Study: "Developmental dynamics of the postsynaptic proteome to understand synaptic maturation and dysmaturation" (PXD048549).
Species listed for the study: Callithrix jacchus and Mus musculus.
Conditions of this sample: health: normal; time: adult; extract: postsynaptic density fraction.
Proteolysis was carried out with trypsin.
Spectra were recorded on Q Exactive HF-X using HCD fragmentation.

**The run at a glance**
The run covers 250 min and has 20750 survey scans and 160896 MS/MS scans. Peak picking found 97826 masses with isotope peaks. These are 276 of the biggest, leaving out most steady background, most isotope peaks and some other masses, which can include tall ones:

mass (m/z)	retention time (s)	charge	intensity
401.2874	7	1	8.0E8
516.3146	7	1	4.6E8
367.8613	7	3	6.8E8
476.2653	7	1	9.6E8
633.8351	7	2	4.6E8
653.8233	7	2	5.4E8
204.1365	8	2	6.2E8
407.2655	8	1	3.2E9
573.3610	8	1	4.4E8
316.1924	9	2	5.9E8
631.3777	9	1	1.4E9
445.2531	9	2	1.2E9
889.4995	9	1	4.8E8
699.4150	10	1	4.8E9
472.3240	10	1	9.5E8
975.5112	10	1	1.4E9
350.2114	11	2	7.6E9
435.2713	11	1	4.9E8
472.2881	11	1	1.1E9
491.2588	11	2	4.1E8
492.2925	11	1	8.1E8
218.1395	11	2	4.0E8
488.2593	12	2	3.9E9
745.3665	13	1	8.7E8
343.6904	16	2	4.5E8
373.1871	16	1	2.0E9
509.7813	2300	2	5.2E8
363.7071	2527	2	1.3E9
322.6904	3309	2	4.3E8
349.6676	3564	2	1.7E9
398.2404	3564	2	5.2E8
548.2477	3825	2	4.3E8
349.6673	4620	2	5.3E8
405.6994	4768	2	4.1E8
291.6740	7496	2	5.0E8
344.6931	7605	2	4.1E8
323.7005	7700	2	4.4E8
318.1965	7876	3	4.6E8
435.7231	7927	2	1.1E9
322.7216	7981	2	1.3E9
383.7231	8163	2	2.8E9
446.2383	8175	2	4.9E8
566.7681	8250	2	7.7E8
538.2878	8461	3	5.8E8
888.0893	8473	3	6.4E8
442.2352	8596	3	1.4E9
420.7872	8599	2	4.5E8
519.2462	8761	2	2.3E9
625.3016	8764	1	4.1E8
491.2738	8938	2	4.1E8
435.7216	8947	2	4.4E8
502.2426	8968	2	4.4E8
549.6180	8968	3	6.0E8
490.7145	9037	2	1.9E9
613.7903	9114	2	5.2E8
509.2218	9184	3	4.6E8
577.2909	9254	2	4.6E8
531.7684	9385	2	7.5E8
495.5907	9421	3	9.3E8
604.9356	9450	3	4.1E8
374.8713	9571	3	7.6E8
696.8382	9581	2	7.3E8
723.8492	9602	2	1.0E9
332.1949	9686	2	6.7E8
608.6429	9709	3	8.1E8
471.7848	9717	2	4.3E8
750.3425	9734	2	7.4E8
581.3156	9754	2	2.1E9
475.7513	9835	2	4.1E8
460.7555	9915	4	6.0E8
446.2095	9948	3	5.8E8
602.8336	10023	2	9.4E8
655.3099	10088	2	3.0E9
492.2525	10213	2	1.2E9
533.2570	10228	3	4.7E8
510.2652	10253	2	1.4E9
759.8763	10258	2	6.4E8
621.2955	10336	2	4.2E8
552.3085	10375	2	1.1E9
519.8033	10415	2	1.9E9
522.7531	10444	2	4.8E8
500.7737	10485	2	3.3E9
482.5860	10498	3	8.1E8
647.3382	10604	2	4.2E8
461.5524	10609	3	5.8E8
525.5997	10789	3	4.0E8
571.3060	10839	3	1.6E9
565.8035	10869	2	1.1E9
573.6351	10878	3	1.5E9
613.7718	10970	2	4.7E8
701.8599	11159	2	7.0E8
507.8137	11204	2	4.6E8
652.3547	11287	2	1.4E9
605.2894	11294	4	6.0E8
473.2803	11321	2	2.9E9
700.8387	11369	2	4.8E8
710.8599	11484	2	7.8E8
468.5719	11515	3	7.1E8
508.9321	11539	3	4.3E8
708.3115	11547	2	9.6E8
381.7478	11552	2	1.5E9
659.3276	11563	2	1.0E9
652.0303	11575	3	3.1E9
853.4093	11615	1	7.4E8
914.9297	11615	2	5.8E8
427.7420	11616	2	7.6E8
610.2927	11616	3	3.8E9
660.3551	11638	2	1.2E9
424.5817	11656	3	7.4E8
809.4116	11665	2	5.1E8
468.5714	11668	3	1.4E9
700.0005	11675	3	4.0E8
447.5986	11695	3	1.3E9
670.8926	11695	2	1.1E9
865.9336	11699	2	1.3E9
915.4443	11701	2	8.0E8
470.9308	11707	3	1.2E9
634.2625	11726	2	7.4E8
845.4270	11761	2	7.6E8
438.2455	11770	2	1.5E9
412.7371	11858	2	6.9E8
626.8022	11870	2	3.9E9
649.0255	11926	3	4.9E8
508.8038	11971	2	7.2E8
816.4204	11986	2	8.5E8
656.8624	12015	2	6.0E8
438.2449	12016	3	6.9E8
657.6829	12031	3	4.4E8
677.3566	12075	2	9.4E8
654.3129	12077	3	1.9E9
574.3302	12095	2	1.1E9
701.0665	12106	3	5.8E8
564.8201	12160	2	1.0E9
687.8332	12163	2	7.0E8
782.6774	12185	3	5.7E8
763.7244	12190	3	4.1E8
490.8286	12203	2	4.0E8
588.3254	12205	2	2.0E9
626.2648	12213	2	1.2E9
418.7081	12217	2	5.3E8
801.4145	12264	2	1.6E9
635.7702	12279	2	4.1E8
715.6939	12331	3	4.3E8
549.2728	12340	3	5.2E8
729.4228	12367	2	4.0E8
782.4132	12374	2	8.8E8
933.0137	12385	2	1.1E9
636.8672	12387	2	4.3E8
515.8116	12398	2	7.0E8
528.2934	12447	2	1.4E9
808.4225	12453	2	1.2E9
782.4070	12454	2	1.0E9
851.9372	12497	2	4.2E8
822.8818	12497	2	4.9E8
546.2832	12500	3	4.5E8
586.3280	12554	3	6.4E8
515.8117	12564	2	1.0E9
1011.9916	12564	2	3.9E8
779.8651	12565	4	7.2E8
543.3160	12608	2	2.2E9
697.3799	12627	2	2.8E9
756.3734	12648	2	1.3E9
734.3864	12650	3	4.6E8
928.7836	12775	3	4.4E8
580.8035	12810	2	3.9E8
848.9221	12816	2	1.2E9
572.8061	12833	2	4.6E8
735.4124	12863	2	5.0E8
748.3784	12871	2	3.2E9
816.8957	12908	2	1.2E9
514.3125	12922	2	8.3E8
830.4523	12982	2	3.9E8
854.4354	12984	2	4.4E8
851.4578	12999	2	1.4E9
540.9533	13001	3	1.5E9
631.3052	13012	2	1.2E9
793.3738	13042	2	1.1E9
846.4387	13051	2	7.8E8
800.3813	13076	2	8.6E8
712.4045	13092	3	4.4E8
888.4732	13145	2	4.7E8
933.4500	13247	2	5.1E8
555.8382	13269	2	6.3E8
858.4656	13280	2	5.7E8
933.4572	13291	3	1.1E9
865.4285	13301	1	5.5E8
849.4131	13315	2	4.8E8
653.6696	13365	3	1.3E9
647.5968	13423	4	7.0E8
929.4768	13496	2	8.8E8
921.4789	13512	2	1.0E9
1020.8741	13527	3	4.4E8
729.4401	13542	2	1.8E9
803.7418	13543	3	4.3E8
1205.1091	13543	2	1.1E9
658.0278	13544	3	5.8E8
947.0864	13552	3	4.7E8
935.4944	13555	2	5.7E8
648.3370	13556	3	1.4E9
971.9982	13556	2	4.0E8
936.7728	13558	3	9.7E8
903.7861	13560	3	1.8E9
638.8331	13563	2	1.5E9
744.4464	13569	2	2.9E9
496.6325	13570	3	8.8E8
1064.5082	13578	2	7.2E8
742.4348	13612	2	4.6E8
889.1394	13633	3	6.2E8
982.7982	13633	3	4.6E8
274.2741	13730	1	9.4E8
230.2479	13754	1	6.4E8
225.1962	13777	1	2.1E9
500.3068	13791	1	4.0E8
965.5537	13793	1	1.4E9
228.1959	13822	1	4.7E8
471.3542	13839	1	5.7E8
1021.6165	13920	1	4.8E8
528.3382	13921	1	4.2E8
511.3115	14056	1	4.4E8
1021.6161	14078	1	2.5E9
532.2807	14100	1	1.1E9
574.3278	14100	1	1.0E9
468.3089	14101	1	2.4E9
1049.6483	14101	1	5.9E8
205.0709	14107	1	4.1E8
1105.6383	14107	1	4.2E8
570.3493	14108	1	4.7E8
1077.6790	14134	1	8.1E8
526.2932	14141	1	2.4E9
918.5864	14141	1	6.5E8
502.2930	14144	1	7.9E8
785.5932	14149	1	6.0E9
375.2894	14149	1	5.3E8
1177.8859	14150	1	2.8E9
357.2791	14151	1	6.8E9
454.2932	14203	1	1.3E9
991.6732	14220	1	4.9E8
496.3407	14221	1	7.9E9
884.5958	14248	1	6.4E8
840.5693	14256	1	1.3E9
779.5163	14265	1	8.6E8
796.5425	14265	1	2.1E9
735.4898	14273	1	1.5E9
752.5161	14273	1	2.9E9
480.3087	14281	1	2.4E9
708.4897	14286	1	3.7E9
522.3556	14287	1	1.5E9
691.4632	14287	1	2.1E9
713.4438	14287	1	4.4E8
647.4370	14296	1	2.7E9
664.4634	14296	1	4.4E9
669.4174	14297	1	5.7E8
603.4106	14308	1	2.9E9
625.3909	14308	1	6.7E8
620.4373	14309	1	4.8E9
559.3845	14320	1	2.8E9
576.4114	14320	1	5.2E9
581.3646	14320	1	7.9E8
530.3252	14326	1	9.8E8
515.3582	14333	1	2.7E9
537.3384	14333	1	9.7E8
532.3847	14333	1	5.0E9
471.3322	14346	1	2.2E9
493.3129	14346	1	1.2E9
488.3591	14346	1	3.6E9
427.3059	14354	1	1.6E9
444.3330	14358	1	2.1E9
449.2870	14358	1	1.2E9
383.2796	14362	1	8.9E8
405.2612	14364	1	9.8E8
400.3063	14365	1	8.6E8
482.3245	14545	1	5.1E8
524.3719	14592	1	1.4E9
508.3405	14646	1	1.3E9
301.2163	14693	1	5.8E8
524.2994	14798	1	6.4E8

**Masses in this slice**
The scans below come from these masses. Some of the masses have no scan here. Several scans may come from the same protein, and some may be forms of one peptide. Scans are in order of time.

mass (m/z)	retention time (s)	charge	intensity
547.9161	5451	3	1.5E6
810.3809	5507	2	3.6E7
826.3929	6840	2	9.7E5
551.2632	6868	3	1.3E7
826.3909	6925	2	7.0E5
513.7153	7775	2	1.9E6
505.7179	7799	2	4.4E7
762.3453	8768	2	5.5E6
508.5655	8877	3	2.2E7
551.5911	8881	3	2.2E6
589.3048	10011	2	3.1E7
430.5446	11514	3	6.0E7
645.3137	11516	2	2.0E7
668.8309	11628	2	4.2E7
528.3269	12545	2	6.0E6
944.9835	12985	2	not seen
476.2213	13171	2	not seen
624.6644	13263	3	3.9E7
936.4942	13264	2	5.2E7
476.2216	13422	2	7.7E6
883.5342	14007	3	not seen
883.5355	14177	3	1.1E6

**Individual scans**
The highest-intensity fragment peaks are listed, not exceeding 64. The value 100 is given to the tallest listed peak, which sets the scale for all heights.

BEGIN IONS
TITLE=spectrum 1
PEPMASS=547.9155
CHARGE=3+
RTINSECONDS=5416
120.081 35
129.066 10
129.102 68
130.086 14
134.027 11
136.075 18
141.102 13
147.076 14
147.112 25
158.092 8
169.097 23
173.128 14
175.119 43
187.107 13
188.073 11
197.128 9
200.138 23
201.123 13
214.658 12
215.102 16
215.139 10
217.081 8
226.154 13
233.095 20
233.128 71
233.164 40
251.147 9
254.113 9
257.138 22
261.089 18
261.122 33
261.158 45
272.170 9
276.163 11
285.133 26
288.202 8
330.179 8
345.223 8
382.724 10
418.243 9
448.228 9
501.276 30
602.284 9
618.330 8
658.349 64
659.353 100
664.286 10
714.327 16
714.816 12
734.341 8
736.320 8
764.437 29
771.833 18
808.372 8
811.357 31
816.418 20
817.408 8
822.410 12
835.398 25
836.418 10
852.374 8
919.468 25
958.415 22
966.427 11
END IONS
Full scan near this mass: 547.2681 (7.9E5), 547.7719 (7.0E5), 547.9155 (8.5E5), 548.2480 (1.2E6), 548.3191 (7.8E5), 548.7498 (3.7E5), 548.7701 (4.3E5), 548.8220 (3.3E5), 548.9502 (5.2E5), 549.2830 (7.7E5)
Best candidate: VDNSSLTGESEPQTR, carrying a sodium ion in place of a proton (+21.982 Da) at an undetermined site 40%; or something else 60%
Annotated peaks:
ion	m/z
y1	175.119
y4	501.276
y14^2	771.833
b2	215.102
y13^2	714.327
a2	187.107
y2	276.163
y1-NH3	158.092

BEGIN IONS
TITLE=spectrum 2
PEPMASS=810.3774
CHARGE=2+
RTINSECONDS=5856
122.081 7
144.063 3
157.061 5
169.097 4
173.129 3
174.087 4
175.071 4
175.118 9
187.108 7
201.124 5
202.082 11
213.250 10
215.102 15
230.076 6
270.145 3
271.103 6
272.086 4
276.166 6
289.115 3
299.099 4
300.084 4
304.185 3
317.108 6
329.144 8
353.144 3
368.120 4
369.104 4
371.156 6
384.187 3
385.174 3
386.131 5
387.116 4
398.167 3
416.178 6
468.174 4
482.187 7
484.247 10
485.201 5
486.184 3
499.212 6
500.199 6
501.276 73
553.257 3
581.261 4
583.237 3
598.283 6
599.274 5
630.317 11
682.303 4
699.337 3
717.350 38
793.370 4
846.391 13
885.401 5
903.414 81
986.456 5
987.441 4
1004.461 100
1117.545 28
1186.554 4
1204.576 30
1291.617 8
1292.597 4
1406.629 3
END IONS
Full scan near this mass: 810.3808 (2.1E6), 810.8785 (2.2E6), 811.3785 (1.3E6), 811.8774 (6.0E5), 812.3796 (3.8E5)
Best candidate: VDNSSLTGESEPQTR 99%
Annotated peaks:
ion	m/z
y9	1004.461
y4	501.276
y11	1204.576
y10	1117.545
b2	215.102
y7	846.391
y5	630.317
int(NS)	202.082
y4-NH3	484.247
y1	175.118
y12	1291.617
b3	329.144
a2	187.108
int(DN)	230.076
int(DNS)	317.108
b6-H2O	598.283
y2	276.166
int(NSS-H2O)	271.103
b4	416.178
b5-H2O	485.201
y9-H2O	986.456
b9-H2O	885.401
int(SL)	201.124
int(SS-H2O)	157.061
y11-H2O	1186.554
int(NS-CO)	174.087
y9-NH3	987.441
int(DNS-H2O)	299.099
int(SS)	175.071
b4-H2O	398.167
int(NSS)	289.115
b5-NH3	486.184
b7-H2O	699.337
int(SL-CO)	173.129

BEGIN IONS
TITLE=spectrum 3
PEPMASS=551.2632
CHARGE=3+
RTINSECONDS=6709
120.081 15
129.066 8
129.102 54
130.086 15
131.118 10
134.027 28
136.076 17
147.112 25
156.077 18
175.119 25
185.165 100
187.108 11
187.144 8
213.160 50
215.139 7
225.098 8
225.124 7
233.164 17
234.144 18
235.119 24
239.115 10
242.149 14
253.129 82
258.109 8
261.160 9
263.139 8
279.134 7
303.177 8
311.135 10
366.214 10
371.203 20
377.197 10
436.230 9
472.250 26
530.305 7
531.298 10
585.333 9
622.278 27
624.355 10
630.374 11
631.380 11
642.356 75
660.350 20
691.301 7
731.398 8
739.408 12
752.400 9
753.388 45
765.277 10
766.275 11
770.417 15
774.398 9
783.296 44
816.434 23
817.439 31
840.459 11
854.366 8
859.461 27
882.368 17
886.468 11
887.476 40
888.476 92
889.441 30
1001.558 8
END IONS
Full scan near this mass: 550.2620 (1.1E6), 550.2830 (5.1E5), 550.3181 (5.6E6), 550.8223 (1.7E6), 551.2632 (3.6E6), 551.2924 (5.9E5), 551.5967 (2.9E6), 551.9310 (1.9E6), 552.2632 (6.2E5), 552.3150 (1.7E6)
Best candidate: KYNTDC(cm)VQGLTHSK 99%
Annotated peaks:
ion	m/z
y6	642.356
y1-H2O	129.102
y7-NH3	753.388
b6	783.296
b5	622.278
y4	472.250
y1	147.112
y3	371.203
y2	234.144
imm Y	136.076
b7	882.368
y7	770.417
y1-NH3	130.086
b6-NH3	766.275
y7-NH3^2	377.197
y7-H2O	752.400
y5	585.333
a7	854.366

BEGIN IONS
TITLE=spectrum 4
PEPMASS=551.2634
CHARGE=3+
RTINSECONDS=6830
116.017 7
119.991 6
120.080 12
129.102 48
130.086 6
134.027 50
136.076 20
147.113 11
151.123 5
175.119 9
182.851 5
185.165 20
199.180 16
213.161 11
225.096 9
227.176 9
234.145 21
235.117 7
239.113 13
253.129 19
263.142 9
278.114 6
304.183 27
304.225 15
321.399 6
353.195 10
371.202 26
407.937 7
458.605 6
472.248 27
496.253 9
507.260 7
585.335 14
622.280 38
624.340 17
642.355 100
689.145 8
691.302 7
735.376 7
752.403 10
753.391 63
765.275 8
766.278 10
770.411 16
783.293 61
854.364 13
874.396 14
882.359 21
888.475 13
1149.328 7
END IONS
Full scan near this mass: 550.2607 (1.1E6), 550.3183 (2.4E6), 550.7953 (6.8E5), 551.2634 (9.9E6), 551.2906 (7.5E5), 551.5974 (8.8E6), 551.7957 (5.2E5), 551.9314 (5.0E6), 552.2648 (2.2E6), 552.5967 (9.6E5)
Same precursor as scan 3, but 2 min later. Shared peaks include that scan's b7, y1, y2, y3, y4, y5, y6 and y7.
Best candidate: KYNTDC(cm)VQGLTHSK 99%
Annotated peaks:
ion	m/z
y6	642.355
y7-NH3	753.391
b6	783.293
y1-H2O	129.102
b5	622.280
y4	472.248
y3	371.202
y2	234.145
b7	882.359
imm Y	136.076
y6-H2O	624.340
y7	770.411
y5	585.335
a7	854.364
int(TH)	239.113
y1	147.113
y3-H2O	353.195
y7-H2O	752.403
b6-NH3	766.278
int(HS)	225.096
b6-H2O	765.275
b4	507.260
int(YN)	278.114
y1-NH3	130.086

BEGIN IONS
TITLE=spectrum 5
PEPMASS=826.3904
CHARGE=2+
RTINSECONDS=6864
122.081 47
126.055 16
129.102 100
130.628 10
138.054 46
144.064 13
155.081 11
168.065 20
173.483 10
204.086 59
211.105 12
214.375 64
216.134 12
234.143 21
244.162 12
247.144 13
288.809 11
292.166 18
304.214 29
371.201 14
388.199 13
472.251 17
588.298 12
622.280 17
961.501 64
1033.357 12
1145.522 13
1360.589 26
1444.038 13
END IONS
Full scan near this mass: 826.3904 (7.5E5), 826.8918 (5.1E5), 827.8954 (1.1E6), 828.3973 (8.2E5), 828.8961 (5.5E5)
Same neutral mass as scan 3, in a different charge state, but 3 min later. Recurring here: that scan's b5, y2, y3 and y4.
Best candidate: KYNTDC(cm)VQGLTHSK 90%
Annotated peaks:
ion	m/z
y1-H2O	129.102
y12	1360.589
y2	234.143
b2	292.166
b5	622.280
y4	472.251
y3	371.201
b3-H2O	388.199
y10	1145.522
y2-H2O	216.134

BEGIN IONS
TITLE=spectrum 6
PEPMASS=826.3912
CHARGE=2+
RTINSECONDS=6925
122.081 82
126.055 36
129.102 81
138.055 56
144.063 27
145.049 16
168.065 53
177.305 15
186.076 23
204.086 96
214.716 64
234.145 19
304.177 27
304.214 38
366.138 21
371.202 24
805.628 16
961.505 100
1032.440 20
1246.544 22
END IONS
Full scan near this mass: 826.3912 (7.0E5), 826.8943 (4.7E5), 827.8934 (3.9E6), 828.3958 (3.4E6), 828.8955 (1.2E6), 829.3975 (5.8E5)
Best candidate: KYNTDC(cm)VQGLTHSK 60%; or something else 40%
Annotated peaks:
ion	m/z
y1-H2O	129.102
y3	371.202
y2	234.145

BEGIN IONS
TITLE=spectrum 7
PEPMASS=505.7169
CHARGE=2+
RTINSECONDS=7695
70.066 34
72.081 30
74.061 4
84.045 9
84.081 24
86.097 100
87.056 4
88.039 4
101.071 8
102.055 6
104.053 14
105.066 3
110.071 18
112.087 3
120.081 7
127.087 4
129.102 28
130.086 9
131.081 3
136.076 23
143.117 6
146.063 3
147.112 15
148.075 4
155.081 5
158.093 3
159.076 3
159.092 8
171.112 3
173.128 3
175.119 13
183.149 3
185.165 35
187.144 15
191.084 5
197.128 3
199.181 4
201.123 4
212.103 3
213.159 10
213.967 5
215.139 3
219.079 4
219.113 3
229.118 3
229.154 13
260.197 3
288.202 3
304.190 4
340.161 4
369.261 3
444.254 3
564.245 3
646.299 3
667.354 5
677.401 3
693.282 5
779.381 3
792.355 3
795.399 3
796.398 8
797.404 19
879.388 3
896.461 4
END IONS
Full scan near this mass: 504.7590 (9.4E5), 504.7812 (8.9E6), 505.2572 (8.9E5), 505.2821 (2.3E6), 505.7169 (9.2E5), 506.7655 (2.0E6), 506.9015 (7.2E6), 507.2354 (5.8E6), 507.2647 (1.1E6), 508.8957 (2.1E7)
Best candidate: MSVEEVC(cm)R 90%
Annotated peaks:
ion	m/z
imm V	72.081
imm M	104.053
y1	175.119
imm E-H2O	84.045
imm E	102.055
a2	191.084
y5	693.282
b2	219.079
y4	564.245
y1-NH3	158.093
y6	792.355
y7	879.388
imm R-NH3	112.087

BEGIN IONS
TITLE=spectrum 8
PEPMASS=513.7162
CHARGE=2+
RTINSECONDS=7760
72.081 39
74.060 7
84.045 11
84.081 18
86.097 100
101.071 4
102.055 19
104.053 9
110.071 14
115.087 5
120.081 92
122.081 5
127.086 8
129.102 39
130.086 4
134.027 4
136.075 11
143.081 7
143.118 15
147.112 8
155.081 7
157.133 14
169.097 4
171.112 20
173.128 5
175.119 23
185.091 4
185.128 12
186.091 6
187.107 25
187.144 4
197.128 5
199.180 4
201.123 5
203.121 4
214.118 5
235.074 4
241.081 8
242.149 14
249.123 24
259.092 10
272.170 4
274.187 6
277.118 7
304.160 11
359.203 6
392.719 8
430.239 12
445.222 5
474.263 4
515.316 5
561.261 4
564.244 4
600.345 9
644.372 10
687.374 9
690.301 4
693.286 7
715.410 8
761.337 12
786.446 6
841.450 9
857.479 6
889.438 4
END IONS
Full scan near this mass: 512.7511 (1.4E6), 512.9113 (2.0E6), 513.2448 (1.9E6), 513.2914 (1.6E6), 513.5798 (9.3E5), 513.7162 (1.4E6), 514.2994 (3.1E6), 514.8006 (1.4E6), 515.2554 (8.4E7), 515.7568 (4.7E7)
Relative to scan 7, the neutral mass is about 16.00 Da heavier. Shared peaks include that scan's y1, y4 and y5. Shifted by that mass: that scan's b2 to 235.074.
Best candidate: M(ox)SVEEVC(cm)R 90%
Annotated peaks:
ion	m/z
imm V	72.081
y1	175.119
imm E	102.055
imm E-H2O	84.045
imm M	104.053
y5	693.286
y4	564.244
b2	235.074
Probably mixed in: VAAAAGLAVER (2+), giving b2 171.112, b3 242.149, y2 304.160, y6 644.372, y7 715.410, y8 786.446, y9 857.479

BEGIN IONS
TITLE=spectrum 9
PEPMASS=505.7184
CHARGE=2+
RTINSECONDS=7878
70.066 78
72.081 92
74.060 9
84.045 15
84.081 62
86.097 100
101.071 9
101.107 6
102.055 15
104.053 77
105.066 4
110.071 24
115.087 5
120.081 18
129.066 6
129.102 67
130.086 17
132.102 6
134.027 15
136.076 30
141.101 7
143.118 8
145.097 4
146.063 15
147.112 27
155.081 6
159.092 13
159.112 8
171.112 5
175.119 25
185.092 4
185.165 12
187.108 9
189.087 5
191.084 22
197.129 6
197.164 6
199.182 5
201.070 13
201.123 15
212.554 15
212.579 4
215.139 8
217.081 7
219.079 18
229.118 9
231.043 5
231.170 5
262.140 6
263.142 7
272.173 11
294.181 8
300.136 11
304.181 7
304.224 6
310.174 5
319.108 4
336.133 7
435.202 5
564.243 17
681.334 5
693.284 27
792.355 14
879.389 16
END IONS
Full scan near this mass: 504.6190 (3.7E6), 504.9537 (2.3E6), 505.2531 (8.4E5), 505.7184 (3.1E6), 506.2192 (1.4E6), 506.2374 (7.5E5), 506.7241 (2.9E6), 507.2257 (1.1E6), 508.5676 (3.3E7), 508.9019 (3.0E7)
Same precursor as scan 7, but 3 min later. Shared peaks include scan 7's b2, y1, y4, y5, y6 and y7.
Best candidate: MSVEEVC(cm)R 99%
Annotated peaks:
ion	m/z
imm V	72.081
imm M	104.053
y5	693.284
y1	175.119
a2	191.084
b2	219.079
y4	564.243
y7	879.389
imm E	102.055
imm E-H2O	84.045
y6	792.355
b2-H2O	201.070
b3-H2O	300.136
y2	336.133
y3	435.202
y2-NH3	319.108

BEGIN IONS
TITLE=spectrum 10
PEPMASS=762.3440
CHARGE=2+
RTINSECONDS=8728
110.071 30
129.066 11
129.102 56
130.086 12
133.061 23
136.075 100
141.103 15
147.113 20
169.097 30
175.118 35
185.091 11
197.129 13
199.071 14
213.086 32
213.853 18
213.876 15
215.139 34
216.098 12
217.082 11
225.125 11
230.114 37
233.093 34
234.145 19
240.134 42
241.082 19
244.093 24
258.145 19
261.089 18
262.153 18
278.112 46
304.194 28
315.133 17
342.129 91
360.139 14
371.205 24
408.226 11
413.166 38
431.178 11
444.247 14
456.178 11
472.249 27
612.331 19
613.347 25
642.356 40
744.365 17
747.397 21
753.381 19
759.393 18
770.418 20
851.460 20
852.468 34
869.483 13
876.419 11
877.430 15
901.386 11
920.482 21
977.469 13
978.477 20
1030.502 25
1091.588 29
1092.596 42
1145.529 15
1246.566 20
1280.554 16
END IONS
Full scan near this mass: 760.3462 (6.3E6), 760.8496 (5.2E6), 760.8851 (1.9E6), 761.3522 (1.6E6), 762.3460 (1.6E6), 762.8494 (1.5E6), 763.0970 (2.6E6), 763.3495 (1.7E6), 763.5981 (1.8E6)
Against scan 5, this peptide measures about 128.09 Da lighter. Shared peaks include scan 5's y2, y3, y4 and y10.
Best candidate: YNTDC(cm)VQGLTHSK 99%
Annotated peaks:
ion	m/z
imm Y	136.075
y1-H2O	129.102
b2	278.112
y6	642.356
y8-NH3	852.468
imm H	110.071
y4	472.249
y9	1030.502
y3	371.205
y1	147.113
y8-H2O	851.460
y7	770.418
y11	1246.566
y2	234.145
y7-NH3	753.381
b2-NH3	261.089
y10	1145.529
y8	869.483
y1-NH3	130.086

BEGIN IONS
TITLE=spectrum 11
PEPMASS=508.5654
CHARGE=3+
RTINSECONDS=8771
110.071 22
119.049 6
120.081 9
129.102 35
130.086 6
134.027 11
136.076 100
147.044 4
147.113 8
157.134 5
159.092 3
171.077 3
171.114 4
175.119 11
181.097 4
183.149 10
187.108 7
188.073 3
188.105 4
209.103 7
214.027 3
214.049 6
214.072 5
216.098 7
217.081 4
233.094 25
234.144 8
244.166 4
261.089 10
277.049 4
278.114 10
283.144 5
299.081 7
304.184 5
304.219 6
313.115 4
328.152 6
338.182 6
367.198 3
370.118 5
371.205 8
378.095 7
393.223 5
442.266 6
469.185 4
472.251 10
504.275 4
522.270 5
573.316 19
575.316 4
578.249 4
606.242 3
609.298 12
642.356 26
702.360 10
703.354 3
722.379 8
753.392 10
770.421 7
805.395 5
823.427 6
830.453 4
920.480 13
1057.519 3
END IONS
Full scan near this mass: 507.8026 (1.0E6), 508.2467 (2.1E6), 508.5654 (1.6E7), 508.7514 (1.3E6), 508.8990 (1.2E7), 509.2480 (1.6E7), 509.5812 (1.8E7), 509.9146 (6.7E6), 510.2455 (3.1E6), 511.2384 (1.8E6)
Same neutral mass as scan 10, in a different charge state. Shared peaks include scan 10's b2, y1, y2, y3, y4, y6 and y7.
Best candidate: YNTDC(cm)VQGLTHSK 99%
Annotated peaks:
ion	m/z
imm Y	136.076
y1-H2O	129.102
y6	642.356
imm H	110.071
b2-NH3	261.089
y4	472.251
y7-NH3	753.392
b2	278.114
y2	234.144
y1	147.113
y3	371.205
int(TDC(cm))	378.095
y7	770.421
y1-NH3	130.086
Probably mixed in: VC(cm)HAHPTLSEAFR (3+), giving y1 175.119, y3 393.223, b4 469.185, y4 522.270, b5 606.242, y5 609.298, y6 722.379, y7 823.427, y8 920.480

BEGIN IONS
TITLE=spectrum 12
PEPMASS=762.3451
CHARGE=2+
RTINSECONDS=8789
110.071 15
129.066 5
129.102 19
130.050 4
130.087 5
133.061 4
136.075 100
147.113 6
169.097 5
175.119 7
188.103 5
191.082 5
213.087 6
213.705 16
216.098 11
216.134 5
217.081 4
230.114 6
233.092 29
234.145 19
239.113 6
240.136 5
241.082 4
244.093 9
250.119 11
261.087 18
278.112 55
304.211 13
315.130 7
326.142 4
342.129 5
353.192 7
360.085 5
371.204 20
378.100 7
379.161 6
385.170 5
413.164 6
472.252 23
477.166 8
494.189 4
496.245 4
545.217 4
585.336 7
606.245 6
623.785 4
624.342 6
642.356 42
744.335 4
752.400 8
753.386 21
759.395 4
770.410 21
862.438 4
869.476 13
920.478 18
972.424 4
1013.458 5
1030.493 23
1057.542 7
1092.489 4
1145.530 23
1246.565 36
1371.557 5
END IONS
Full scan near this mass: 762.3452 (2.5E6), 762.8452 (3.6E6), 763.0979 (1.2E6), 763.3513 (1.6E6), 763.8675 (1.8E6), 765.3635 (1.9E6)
The same neutral mass as scan 11, in a different charge state and at about the same time. The peaks in common include that scan's b2, y1, y2, y3, y4, y6 and y7.
Best candidate: YNTDC(cm)VQGLTHSK 99%
Annotated peaks:
ion	m/z
imm Y	136.075
b2	278.112
y6	642.356
y11	1246.565
y10	1145.530
y4	472.252
y9	1030.493
y7-NH3	753.386
y7	770.410
y3	371.204
y2	234.145
y1-H2O	129.102
b2-NH3	261.087
imm H	110.071
y8	869.476
a2	250.119
int(NT)	216.098
y7-H2O	752.400
b4-NH3	477.166
y3-H2O	353.192
y5	585.336
y1	147.113
b3	379.161
y6-H2O	624.342
int(TH)	239.113
y1-NH3	130.087
int(NT-CO)	188.103
y9-NH3	1013.458
y2-H2O	216.134
b4	494.189
int(TD)	217.081
y11^2	623.785

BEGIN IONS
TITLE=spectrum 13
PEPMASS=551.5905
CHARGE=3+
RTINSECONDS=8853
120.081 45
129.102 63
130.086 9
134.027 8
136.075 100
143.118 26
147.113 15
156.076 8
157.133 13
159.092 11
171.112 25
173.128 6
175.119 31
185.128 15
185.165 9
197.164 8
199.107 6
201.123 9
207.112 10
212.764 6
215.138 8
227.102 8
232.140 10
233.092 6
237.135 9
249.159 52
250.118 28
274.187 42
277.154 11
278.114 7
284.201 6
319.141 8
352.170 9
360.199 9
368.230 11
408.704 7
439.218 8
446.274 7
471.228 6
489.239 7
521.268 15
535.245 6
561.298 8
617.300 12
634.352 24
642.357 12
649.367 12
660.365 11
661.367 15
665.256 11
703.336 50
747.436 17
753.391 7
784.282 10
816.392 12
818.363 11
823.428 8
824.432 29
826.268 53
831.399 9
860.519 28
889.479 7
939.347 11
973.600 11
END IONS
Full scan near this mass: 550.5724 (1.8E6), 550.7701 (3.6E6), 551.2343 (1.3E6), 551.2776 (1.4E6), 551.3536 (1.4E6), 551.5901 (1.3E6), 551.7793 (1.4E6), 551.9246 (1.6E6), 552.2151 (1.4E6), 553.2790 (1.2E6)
Relative to scan 4, the neutral mass is about 0.98 Da heavier. The peaks in common include scan 4's y1 and y6. Moved by the same mass: scan 4's b6 to 784.282.
Best candidate: KYN(deam)TDC(cm)VQGLTHSK 50%; or something else 50%
Annotated peaks:
ion	m/z
imm Y	136.075
y1-H2O	129.102
y1	147.113
y6	642.357
b6	784.282
y1-NH3	130.086
y7-NH3	753.391

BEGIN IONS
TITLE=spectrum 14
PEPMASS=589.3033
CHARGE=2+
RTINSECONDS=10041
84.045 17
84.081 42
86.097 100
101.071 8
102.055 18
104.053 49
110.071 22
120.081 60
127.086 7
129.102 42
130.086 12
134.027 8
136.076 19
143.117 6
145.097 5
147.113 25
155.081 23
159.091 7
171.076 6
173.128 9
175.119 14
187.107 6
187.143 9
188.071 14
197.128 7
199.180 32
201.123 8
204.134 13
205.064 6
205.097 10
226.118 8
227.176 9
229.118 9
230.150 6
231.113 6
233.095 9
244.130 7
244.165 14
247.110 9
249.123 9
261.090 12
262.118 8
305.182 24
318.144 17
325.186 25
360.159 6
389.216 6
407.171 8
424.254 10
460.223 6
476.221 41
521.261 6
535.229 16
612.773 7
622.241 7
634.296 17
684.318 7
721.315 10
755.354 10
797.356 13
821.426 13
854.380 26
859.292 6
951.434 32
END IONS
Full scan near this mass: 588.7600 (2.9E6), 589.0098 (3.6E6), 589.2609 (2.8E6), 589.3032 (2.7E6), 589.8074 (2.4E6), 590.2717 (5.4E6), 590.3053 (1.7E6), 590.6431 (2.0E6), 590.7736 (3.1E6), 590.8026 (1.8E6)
Best candidate: ILPGYVQAC(cm)R 99%
Annotated peaks:
ion	m/z
imm L/I	86.097
y8^2	476.221
y8	951.434
a2	199.180
y7	854.380
imm Y	136.076
y5	634.296
imm Q-NH3	84.045
int(PGY)	318.144
y4	535.229
y1	175.119
y6	797.356
b2	227.176
y3	407.171
imm Q	101.071

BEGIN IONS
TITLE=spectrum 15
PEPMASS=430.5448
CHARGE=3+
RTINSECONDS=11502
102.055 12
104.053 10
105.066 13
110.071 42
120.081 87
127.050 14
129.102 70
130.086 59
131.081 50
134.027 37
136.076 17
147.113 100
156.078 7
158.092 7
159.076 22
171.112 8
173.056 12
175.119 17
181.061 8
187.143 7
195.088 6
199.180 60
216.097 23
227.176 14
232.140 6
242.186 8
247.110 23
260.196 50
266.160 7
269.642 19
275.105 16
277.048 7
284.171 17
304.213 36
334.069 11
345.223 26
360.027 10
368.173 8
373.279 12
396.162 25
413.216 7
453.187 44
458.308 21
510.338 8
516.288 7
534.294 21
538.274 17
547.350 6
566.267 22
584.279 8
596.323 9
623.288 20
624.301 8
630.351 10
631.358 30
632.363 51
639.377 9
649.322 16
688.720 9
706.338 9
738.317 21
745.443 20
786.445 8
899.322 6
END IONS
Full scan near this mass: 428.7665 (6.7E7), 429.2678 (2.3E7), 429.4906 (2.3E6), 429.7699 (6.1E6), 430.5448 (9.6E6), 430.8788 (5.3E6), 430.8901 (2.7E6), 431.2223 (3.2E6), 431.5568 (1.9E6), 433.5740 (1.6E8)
Best candidate: EFHGLGDC(cm)IIK 99%
Annotated peaks:
ion	m/z
y1	147.113
imm F	120.081
y1-H2O	129.102
int(II-CO)	199.180
y1-NH3	130.086
y2	260.196
b4-H2O	453.187
imm H	110.071
b3-H2O	396.162
int(C(cm)I-CO)	247.110
b5-H2O	566.267
b7-H2O	738.317
y4	534.294
b6-H2O	623.288
int(C(cm)I)	275.105
y5	649.322
int(II)	227.176
int(GD)	173.056
a1	102.055
y3	373.279
int(GDC(cm))	334.069
y6	706.338
y2-H2O	242.186
int(GL)	171.112
b5	584.279
int(DC(cm))	277.048
y3^2	187.143
b8-H2O	899.322
int(HG)	195.088

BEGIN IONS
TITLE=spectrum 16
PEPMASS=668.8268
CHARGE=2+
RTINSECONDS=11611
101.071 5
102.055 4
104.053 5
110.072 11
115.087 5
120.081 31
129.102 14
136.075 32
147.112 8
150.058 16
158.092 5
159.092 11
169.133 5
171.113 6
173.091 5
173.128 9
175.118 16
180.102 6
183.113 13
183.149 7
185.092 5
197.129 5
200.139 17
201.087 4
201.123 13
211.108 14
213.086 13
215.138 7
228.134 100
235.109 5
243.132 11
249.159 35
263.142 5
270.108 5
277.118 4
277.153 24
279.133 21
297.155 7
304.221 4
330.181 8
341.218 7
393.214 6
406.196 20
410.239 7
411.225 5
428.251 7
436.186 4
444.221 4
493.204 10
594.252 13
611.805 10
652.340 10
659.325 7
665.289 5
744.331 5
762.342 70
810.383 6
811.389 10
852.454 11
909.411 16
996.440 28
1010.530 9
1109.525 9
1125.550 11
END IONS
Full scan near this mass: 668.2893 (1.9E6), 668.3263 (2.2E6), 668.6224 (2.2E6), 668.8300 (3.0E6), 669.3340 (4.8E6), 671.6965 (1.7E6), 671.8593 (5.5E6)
Best candidate: LNISFPATGC(cm)QK 90%
Annotated peaks:
ion	m/z
b2	228.134
y7	762.342
imm F	120.081
y9	996.440
a2	200.139
y8	909.411
y1-H2O	129.102
b2-NH3	211.108
int(IS)	201.123
y5	594.252
int(IS-H2O)	183.113
y4	493.204
y10	1109.525
int(IS-CO)	173.128
y1	147.112
b4	428.251
b4-H2O	410.239
b3	341.218
y6	665.289
int(AT)	173.091
imm Q	101.071
b4-NH3	411.225
int(SF)	235.109
y7-H2O	744.331
y3	436.186

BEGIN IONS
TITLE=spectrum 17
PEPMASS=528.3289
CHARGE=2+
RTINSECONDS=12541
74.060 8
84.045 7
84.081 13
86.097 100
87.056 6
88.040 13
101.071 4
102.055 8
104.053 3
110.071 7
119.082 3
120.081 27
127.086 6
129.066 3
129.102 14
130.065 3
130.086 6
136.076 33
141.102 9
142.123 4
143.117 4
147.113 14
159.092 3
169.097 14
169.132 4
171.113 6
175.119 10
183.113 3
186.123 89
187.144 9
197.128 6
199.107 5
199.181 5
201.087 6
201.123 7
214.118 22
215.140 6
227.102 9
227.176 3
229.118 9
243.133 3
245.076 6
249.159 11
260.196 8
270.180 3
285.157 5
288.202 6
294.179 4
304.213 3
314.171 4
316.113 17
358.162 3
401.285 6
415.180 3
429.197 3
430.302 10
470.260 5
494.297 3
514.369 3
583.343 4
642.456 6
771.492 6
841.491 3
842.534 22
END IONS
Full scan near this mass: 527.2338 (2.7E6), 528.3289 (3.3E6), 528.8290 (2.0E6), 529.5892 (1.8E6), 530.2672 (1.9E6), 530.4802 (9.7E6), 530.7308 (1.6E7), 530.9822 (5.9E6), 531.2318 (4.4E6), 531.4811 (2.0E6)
Best candidate: NVAELVGILK 99%
Annotated peaks:
ion	m/z
imm L/I	86.097
a2	186.123
b2	214.118
y8	842.534
y1-H2O	129.102
y1	147.113
imm K-NH3	84.081
y4	430.302
y2	260.196
imm E	102.055
imm E-H2O	84.045
y1-NH3	130.086
y7	771.492
y6	642.456
int(AE)	201.087
int(VA)	171.113
a1	87.056
int(EL-CO)	215.140
b3	285.157
int(IL-CO)	199.181
int(AEL)	314.171
int(VA-CO)	143.117
int(EL)	243.133
int(IL)	227.176
int(LVG)	270.180

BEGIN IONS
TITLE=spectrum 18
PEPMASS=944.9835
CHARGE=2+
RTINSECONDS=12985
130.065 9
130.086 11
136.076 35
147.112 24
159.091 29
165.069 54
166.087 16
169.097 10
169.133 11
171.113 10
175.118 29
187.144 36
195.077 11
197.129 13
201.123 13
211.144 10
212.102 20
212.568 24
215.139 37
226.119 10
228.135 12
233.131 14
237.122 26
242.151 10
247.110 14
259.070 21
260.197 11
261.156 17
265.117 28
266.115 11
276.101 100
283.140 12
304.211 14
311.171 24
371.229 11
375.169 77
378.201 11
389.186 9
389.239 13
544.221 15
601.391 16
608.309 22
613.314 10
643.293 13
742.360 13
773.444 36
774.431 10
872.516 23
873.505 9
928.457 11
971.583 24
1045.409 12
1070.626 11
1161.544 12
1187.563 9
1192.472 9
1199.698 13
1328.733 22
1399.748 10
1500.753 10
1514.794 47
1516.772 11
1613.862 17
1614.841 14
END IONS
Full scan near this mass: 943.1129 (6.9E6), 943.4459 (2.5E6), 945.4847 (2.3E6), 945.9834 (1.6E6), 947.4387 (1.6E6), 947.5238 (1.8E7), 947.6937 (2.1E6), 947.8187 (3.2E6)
Best candidate: M(ox)QVN(deam)AEEVVVGDLVEIK 99%
Annotated peaks:
ion	m/z
b2	276.101
b3	375.169
y14	1514.794
y7	773.444
b3-CH4SO	311.171
y1	147.112
y9	971.583
y8	872.516
y12	1328.733
b2-NH3	259.070
b2-CH4SO	212.102
y15	1613.862
y5	601.391
y11	1199.698
y3	389.239
y2	260.197
y3-H2O	371.229
y1-NH3	130.086
y13	1399.748

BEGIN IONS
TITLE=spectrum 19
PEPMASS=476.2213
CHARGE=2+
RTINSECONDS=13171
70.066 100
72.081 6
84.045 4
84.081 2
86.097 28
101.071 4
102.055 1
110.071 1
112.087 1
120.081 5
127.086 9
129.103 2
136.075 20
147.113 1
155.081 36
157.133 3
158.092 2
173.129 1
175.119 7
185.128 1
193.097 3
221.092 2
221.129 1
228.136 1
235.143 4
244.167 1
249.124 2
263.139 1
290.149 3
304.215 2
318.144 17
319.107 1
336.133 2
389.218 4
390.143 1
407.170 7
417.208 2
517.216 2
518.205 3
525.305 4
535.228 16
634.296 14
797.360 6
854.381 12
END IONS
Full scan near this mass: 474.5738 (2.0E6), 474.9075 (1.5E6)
Against scan 14, the neutral mass is about 226.16 Da lighter. The peaks in common include scan 14's y1, y3, y4, y5, y6 and y7.
Best candidate: PGYVQAC(cm)R 99%
Annotated peaks:
ion	m/z
imm P	70.066
b2	155.081
imm Y	136.075
b3	318.144
y4	535.228
y5	634.296
y7	854.381
a2	127.086
y1	175.119
y3	407.170
imm V	72.081
y6	797.360
imm Q-NH3	84.045
a4	389.218
int(YV-CO)	235.143
imm Q	101.071
y4-NH3	518.205
int(GY-CO)	193.097
a3	290.149
y4-H2O	517.216
y2	336.133
y1-NH3	158.092
b4	417.208
int(GY)	221.092
imm R-NH3	112.087
y3-NH3	390.143
int(VQ)	228.136
int(YV)	263.139
y2-NH3	319.107

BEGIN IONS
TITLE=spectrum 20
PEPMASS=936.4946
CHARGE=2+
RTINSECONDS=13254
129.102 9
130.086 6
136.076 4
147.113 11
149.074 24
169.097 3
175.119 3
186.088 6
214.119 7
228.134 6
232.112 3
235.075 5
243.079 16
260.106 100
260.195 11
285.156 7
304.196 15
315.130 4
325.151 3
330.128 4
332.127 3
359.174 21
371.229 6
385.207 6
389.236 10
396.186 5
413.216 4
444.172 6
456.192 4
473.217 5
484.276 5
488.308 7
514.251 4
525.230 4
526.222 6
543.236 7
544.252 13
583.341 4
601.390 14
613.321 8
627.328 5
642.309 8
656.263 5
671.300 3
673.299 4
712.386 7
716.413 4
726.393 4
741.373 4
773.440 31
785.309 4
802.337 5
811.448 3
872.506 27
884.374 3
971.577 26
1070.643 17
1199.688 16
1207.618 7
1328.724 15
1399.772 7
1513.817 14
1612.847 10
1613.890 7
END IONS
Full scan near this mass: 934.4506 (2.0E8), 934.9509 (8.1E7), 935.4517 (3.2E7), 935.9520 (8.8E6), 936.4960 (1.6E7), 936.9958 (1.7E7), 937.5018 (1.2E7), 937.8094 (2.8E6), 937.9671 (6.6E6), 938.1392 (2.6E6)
Against scan 18, this peptide measures about 16.98 Da lighter. Recurring here: scan 18's y3, y5, y7, y8, y9, y11, y12 and y13.
Best candidate: MQVNAEEVVVGDLVEIK 99%
Annotated peaks:
ion	m/z
b2	260.106
y7	773.440
y8	872.506
y9	971.577
b3	359.174
y10	1070.643
y11	1199.688
b2-NH3	243.079
y12	1328.724
y14	1513.817
y5	601.390
b5	544.252
y1	147.113
y2	260.195
y3	389.236
y1-H2O	129.102
y13	1399.772
int(VN)	214.119
int(VNA)	285.156
y4	488.308
int(NAEE)	444.172
int(VGDL)	385.207
int(NA)	186.088
y3-H2O	371.229
int(QV)	228.134
y1-NH3	130.086
b4	473.217
b6-NH3	656.263
b7	802.337
int(NAE)	315.130
y6	716.413
b4-NH3	456.192
b6	673.299
int(AEE)	330.128
int(QVNA)	413.216
b7-NH3	785.309
a2	232.112
b8-NH3	884.374

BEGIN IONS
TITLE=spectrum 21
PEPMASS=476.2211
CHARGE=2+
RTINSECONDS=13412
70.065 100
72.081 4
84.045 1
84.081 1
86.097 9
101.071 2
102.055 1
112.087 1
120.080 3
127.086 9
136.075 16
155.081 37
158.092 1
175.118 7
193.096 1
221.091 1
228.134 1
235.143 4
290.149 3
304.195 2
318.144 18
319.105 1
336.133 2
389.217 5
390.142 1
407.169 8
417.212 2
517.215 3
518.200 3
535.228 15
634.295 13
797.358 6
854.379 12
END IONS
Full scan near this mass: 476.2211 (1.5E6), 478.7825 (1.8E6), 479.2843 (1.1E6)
Same precursor as scan 19, but 4 min later. Shared peaks include scan 19's b4, y1, y2, y3, y4, y5, y6 and y7.
Best candidate: PGYVQAC(cm)R 99%
Annotated peaks:
ion	m/z
imm P	70.065
b2	155.081
b3	318.144
imm Y	136.075
y4	535.228
y5	634.295
y7	854.379
a2	127.086
y3	407.169
y1	175.118
y6	797.358
a4	389.217
imm V	72.081
y4-NH3	518.200
y4-H2O	517.215
a3	290.149
b4	417.212
y2	336.133
imm Q	101.071
y1-NH3	158.092
imm Q-NH3	84.045
imm R-NH3	112.087
int(GY-CO)	193.096
y2-NH3	319.105
int(VQ)	228.134
y3-NH3	390.142
int(GY)	221.091

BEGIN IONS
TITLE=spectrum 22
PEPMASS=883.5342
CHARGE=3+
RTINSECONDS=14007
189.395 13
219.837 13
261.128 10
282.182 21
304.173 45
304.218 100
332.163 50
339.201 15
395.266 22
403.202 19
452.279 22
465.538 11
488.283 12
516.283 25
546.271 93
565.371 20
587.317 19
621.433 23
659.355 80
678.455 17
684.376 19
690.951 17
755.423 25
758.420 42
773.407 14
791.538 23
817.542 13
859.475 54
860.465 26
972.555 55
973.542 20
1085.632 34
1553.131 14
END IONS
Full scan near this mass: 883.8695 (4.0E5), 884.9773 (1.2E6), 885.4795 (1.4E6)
Best candidate: ALM(ox)IAASVLGLPAILLLLTVLPC(cm)IR 90%
Annotated peaks:
ion	m/z
y4	546.271
y5	659.355
y8	972.555
y7	859.475
b3	332.163
a3	304.173
y6	758.420
y9	1085.632
b5	516.283
b8-H2O	755.423
int(PAILLL)	621.433
int(LPAI)	395.266
int(LPA)	282.182
int(M(ox)IAA)	403.202
b6	587.317
int(GLPA)	339.201
int(LM(ox))	261.128

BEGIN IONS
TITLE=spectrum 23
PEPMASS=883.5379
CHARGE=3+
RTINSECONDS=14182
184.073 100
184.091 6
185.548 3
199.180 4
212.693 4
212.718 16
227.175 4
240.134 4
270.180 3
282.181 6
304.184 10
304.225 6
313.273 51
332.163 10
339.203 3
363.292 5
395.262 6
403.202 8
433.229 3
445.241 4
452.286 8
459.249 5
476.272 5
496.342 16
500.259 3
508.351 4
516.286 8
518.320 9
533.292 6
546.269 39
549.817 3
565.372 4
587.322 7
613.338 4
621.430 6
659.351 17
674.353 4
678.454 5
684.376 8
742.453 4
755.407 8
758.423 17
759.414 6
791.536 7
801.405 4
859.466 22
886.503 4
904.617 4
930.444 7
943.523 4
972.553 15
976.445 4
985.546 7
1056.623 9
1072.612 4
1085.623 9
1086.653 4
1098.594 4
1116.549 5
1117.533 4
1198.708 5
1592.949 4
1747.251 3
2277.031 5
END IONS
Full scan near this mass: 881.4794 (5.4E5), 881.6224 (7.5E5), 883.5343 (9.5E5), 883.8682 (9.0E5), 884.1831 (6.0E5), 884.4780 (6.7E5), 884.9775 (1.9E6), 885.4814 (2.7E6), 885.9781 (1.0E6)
The same precursor as scan 22, but 3 min later. The peaks in common include that scan's b5, b6, y4, y5, y6, y7, y8 and y9.
Best candidate: ALM(ox)IAASVLGLPAILLLLTVLPC(cm)IR 99%
Annotated peaks:
ion	m/z
y4	546.269
y7	859.466
y5	659.351
y6	758.423
y8	972.553
b3	332.163
b11	1056.623
y9	1085.623
b8-H2O	755.407
b5	516.286
int(M(ox)IAA)	403.202
b5-CH4SO	452.286
b6	587.322
int(LPA)	282.181
int(LPAI)	395.262
int(PAILLL)	621.430
y10	1198.708
b9	886.503
y14	1592.949
b10	943.523
b7	674.353
int(PAILL)	508.351
b4	445.241
int(GLPA)	339.203
int(VLG)	270.180

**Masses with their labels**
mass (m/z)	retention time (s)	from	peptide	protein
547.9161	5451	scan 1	VDNSSLTGESEPQTR with a sodium ion in place of a proton (+21.982 Da); the site is not settled (only a guess)	Atp1a3 (or a close relative), if the peptide is right
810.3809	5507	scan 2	VDNSSLTGESEPQTR	Atp1a3 (or a close relative)
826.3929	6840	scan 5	KYNTDC(cm)VQGLTHSK	Atp1a3
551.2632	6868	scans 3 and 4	KYNTDC(cm)VQGLTHSK	Atp1a3
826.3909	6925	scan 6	KYNTDC(cm)VQGLTHSK (uncertain)	Atp1a3, if the peptide is right
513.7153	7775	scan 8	M(ox)SVEEVC(cm)R	Atp1a3
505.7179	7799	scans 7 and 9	MSVEEVC(cm)R	Atp1a3
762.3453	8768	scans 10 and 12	YNTDC(cm)VQGLTHSK	Atp1a3
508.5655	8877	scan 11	YNTDC(cm)VQGLTHSK	Atp1a3
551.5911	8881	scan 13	KYN(deam)TDC(cm)VQGLTHSK (uncertain)	Atp1a3, if the peptide is right
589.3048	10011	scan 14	ILPGYVQAC(cm)R	CLDN11
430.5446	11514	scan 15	EFHGLGDC(cm)IIK	SLC25A4
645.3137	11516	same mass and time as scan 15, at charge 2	EFHGLGDC(cm)IIK	SLC25A4
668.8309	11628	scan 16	LNISFPATGC(cm)QK	Rps6
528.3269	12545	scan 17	NVAELVGILK	MPP6
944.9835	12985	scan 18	M(ox)QVN(deam)AEEVVVGDLVEIK	Atp1a3
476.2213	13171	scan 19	PGYVQAC(cm)R	CLDN11
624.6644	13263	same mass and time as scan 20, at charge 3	MQVNAEEVVVGDLVEIK	Atp1a3
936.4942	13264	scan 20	MQVNAEEVVVGDLVEIK	Atp1a3
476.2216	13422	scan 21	PGYVQAC(cm)R	CLDN11
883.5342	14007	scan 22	ALM(ox)IAASVLGLPAILLLLTVLPC(cm)IR	CLDN11
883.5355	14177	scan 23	ALM(ox)IAASVLGLPAILLLLTVLPC(cm)IR	CLDN11

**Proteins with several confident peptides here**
- Scans 2, 3, 4, 5, 7, 8, 9, 10, 11, 12, 18 and 20: 5 peptides of Sodium/potassium-transporting ATPase subunit alpha-3 (Atp1a3, Q6PIC6, Mus musculus). These scans cover residues 36-57, 168-184 and 203-217 of its 1013 residues. 1 of the peptides could also come from a close relative. Scans 1, 6 and 13 may belong here too.
- Scans 14, 19, 21, 22 and 23: 3 peptides of Claudin (CLDN11, F6Y431). These scans cover residues 73-107 of its 207 residues.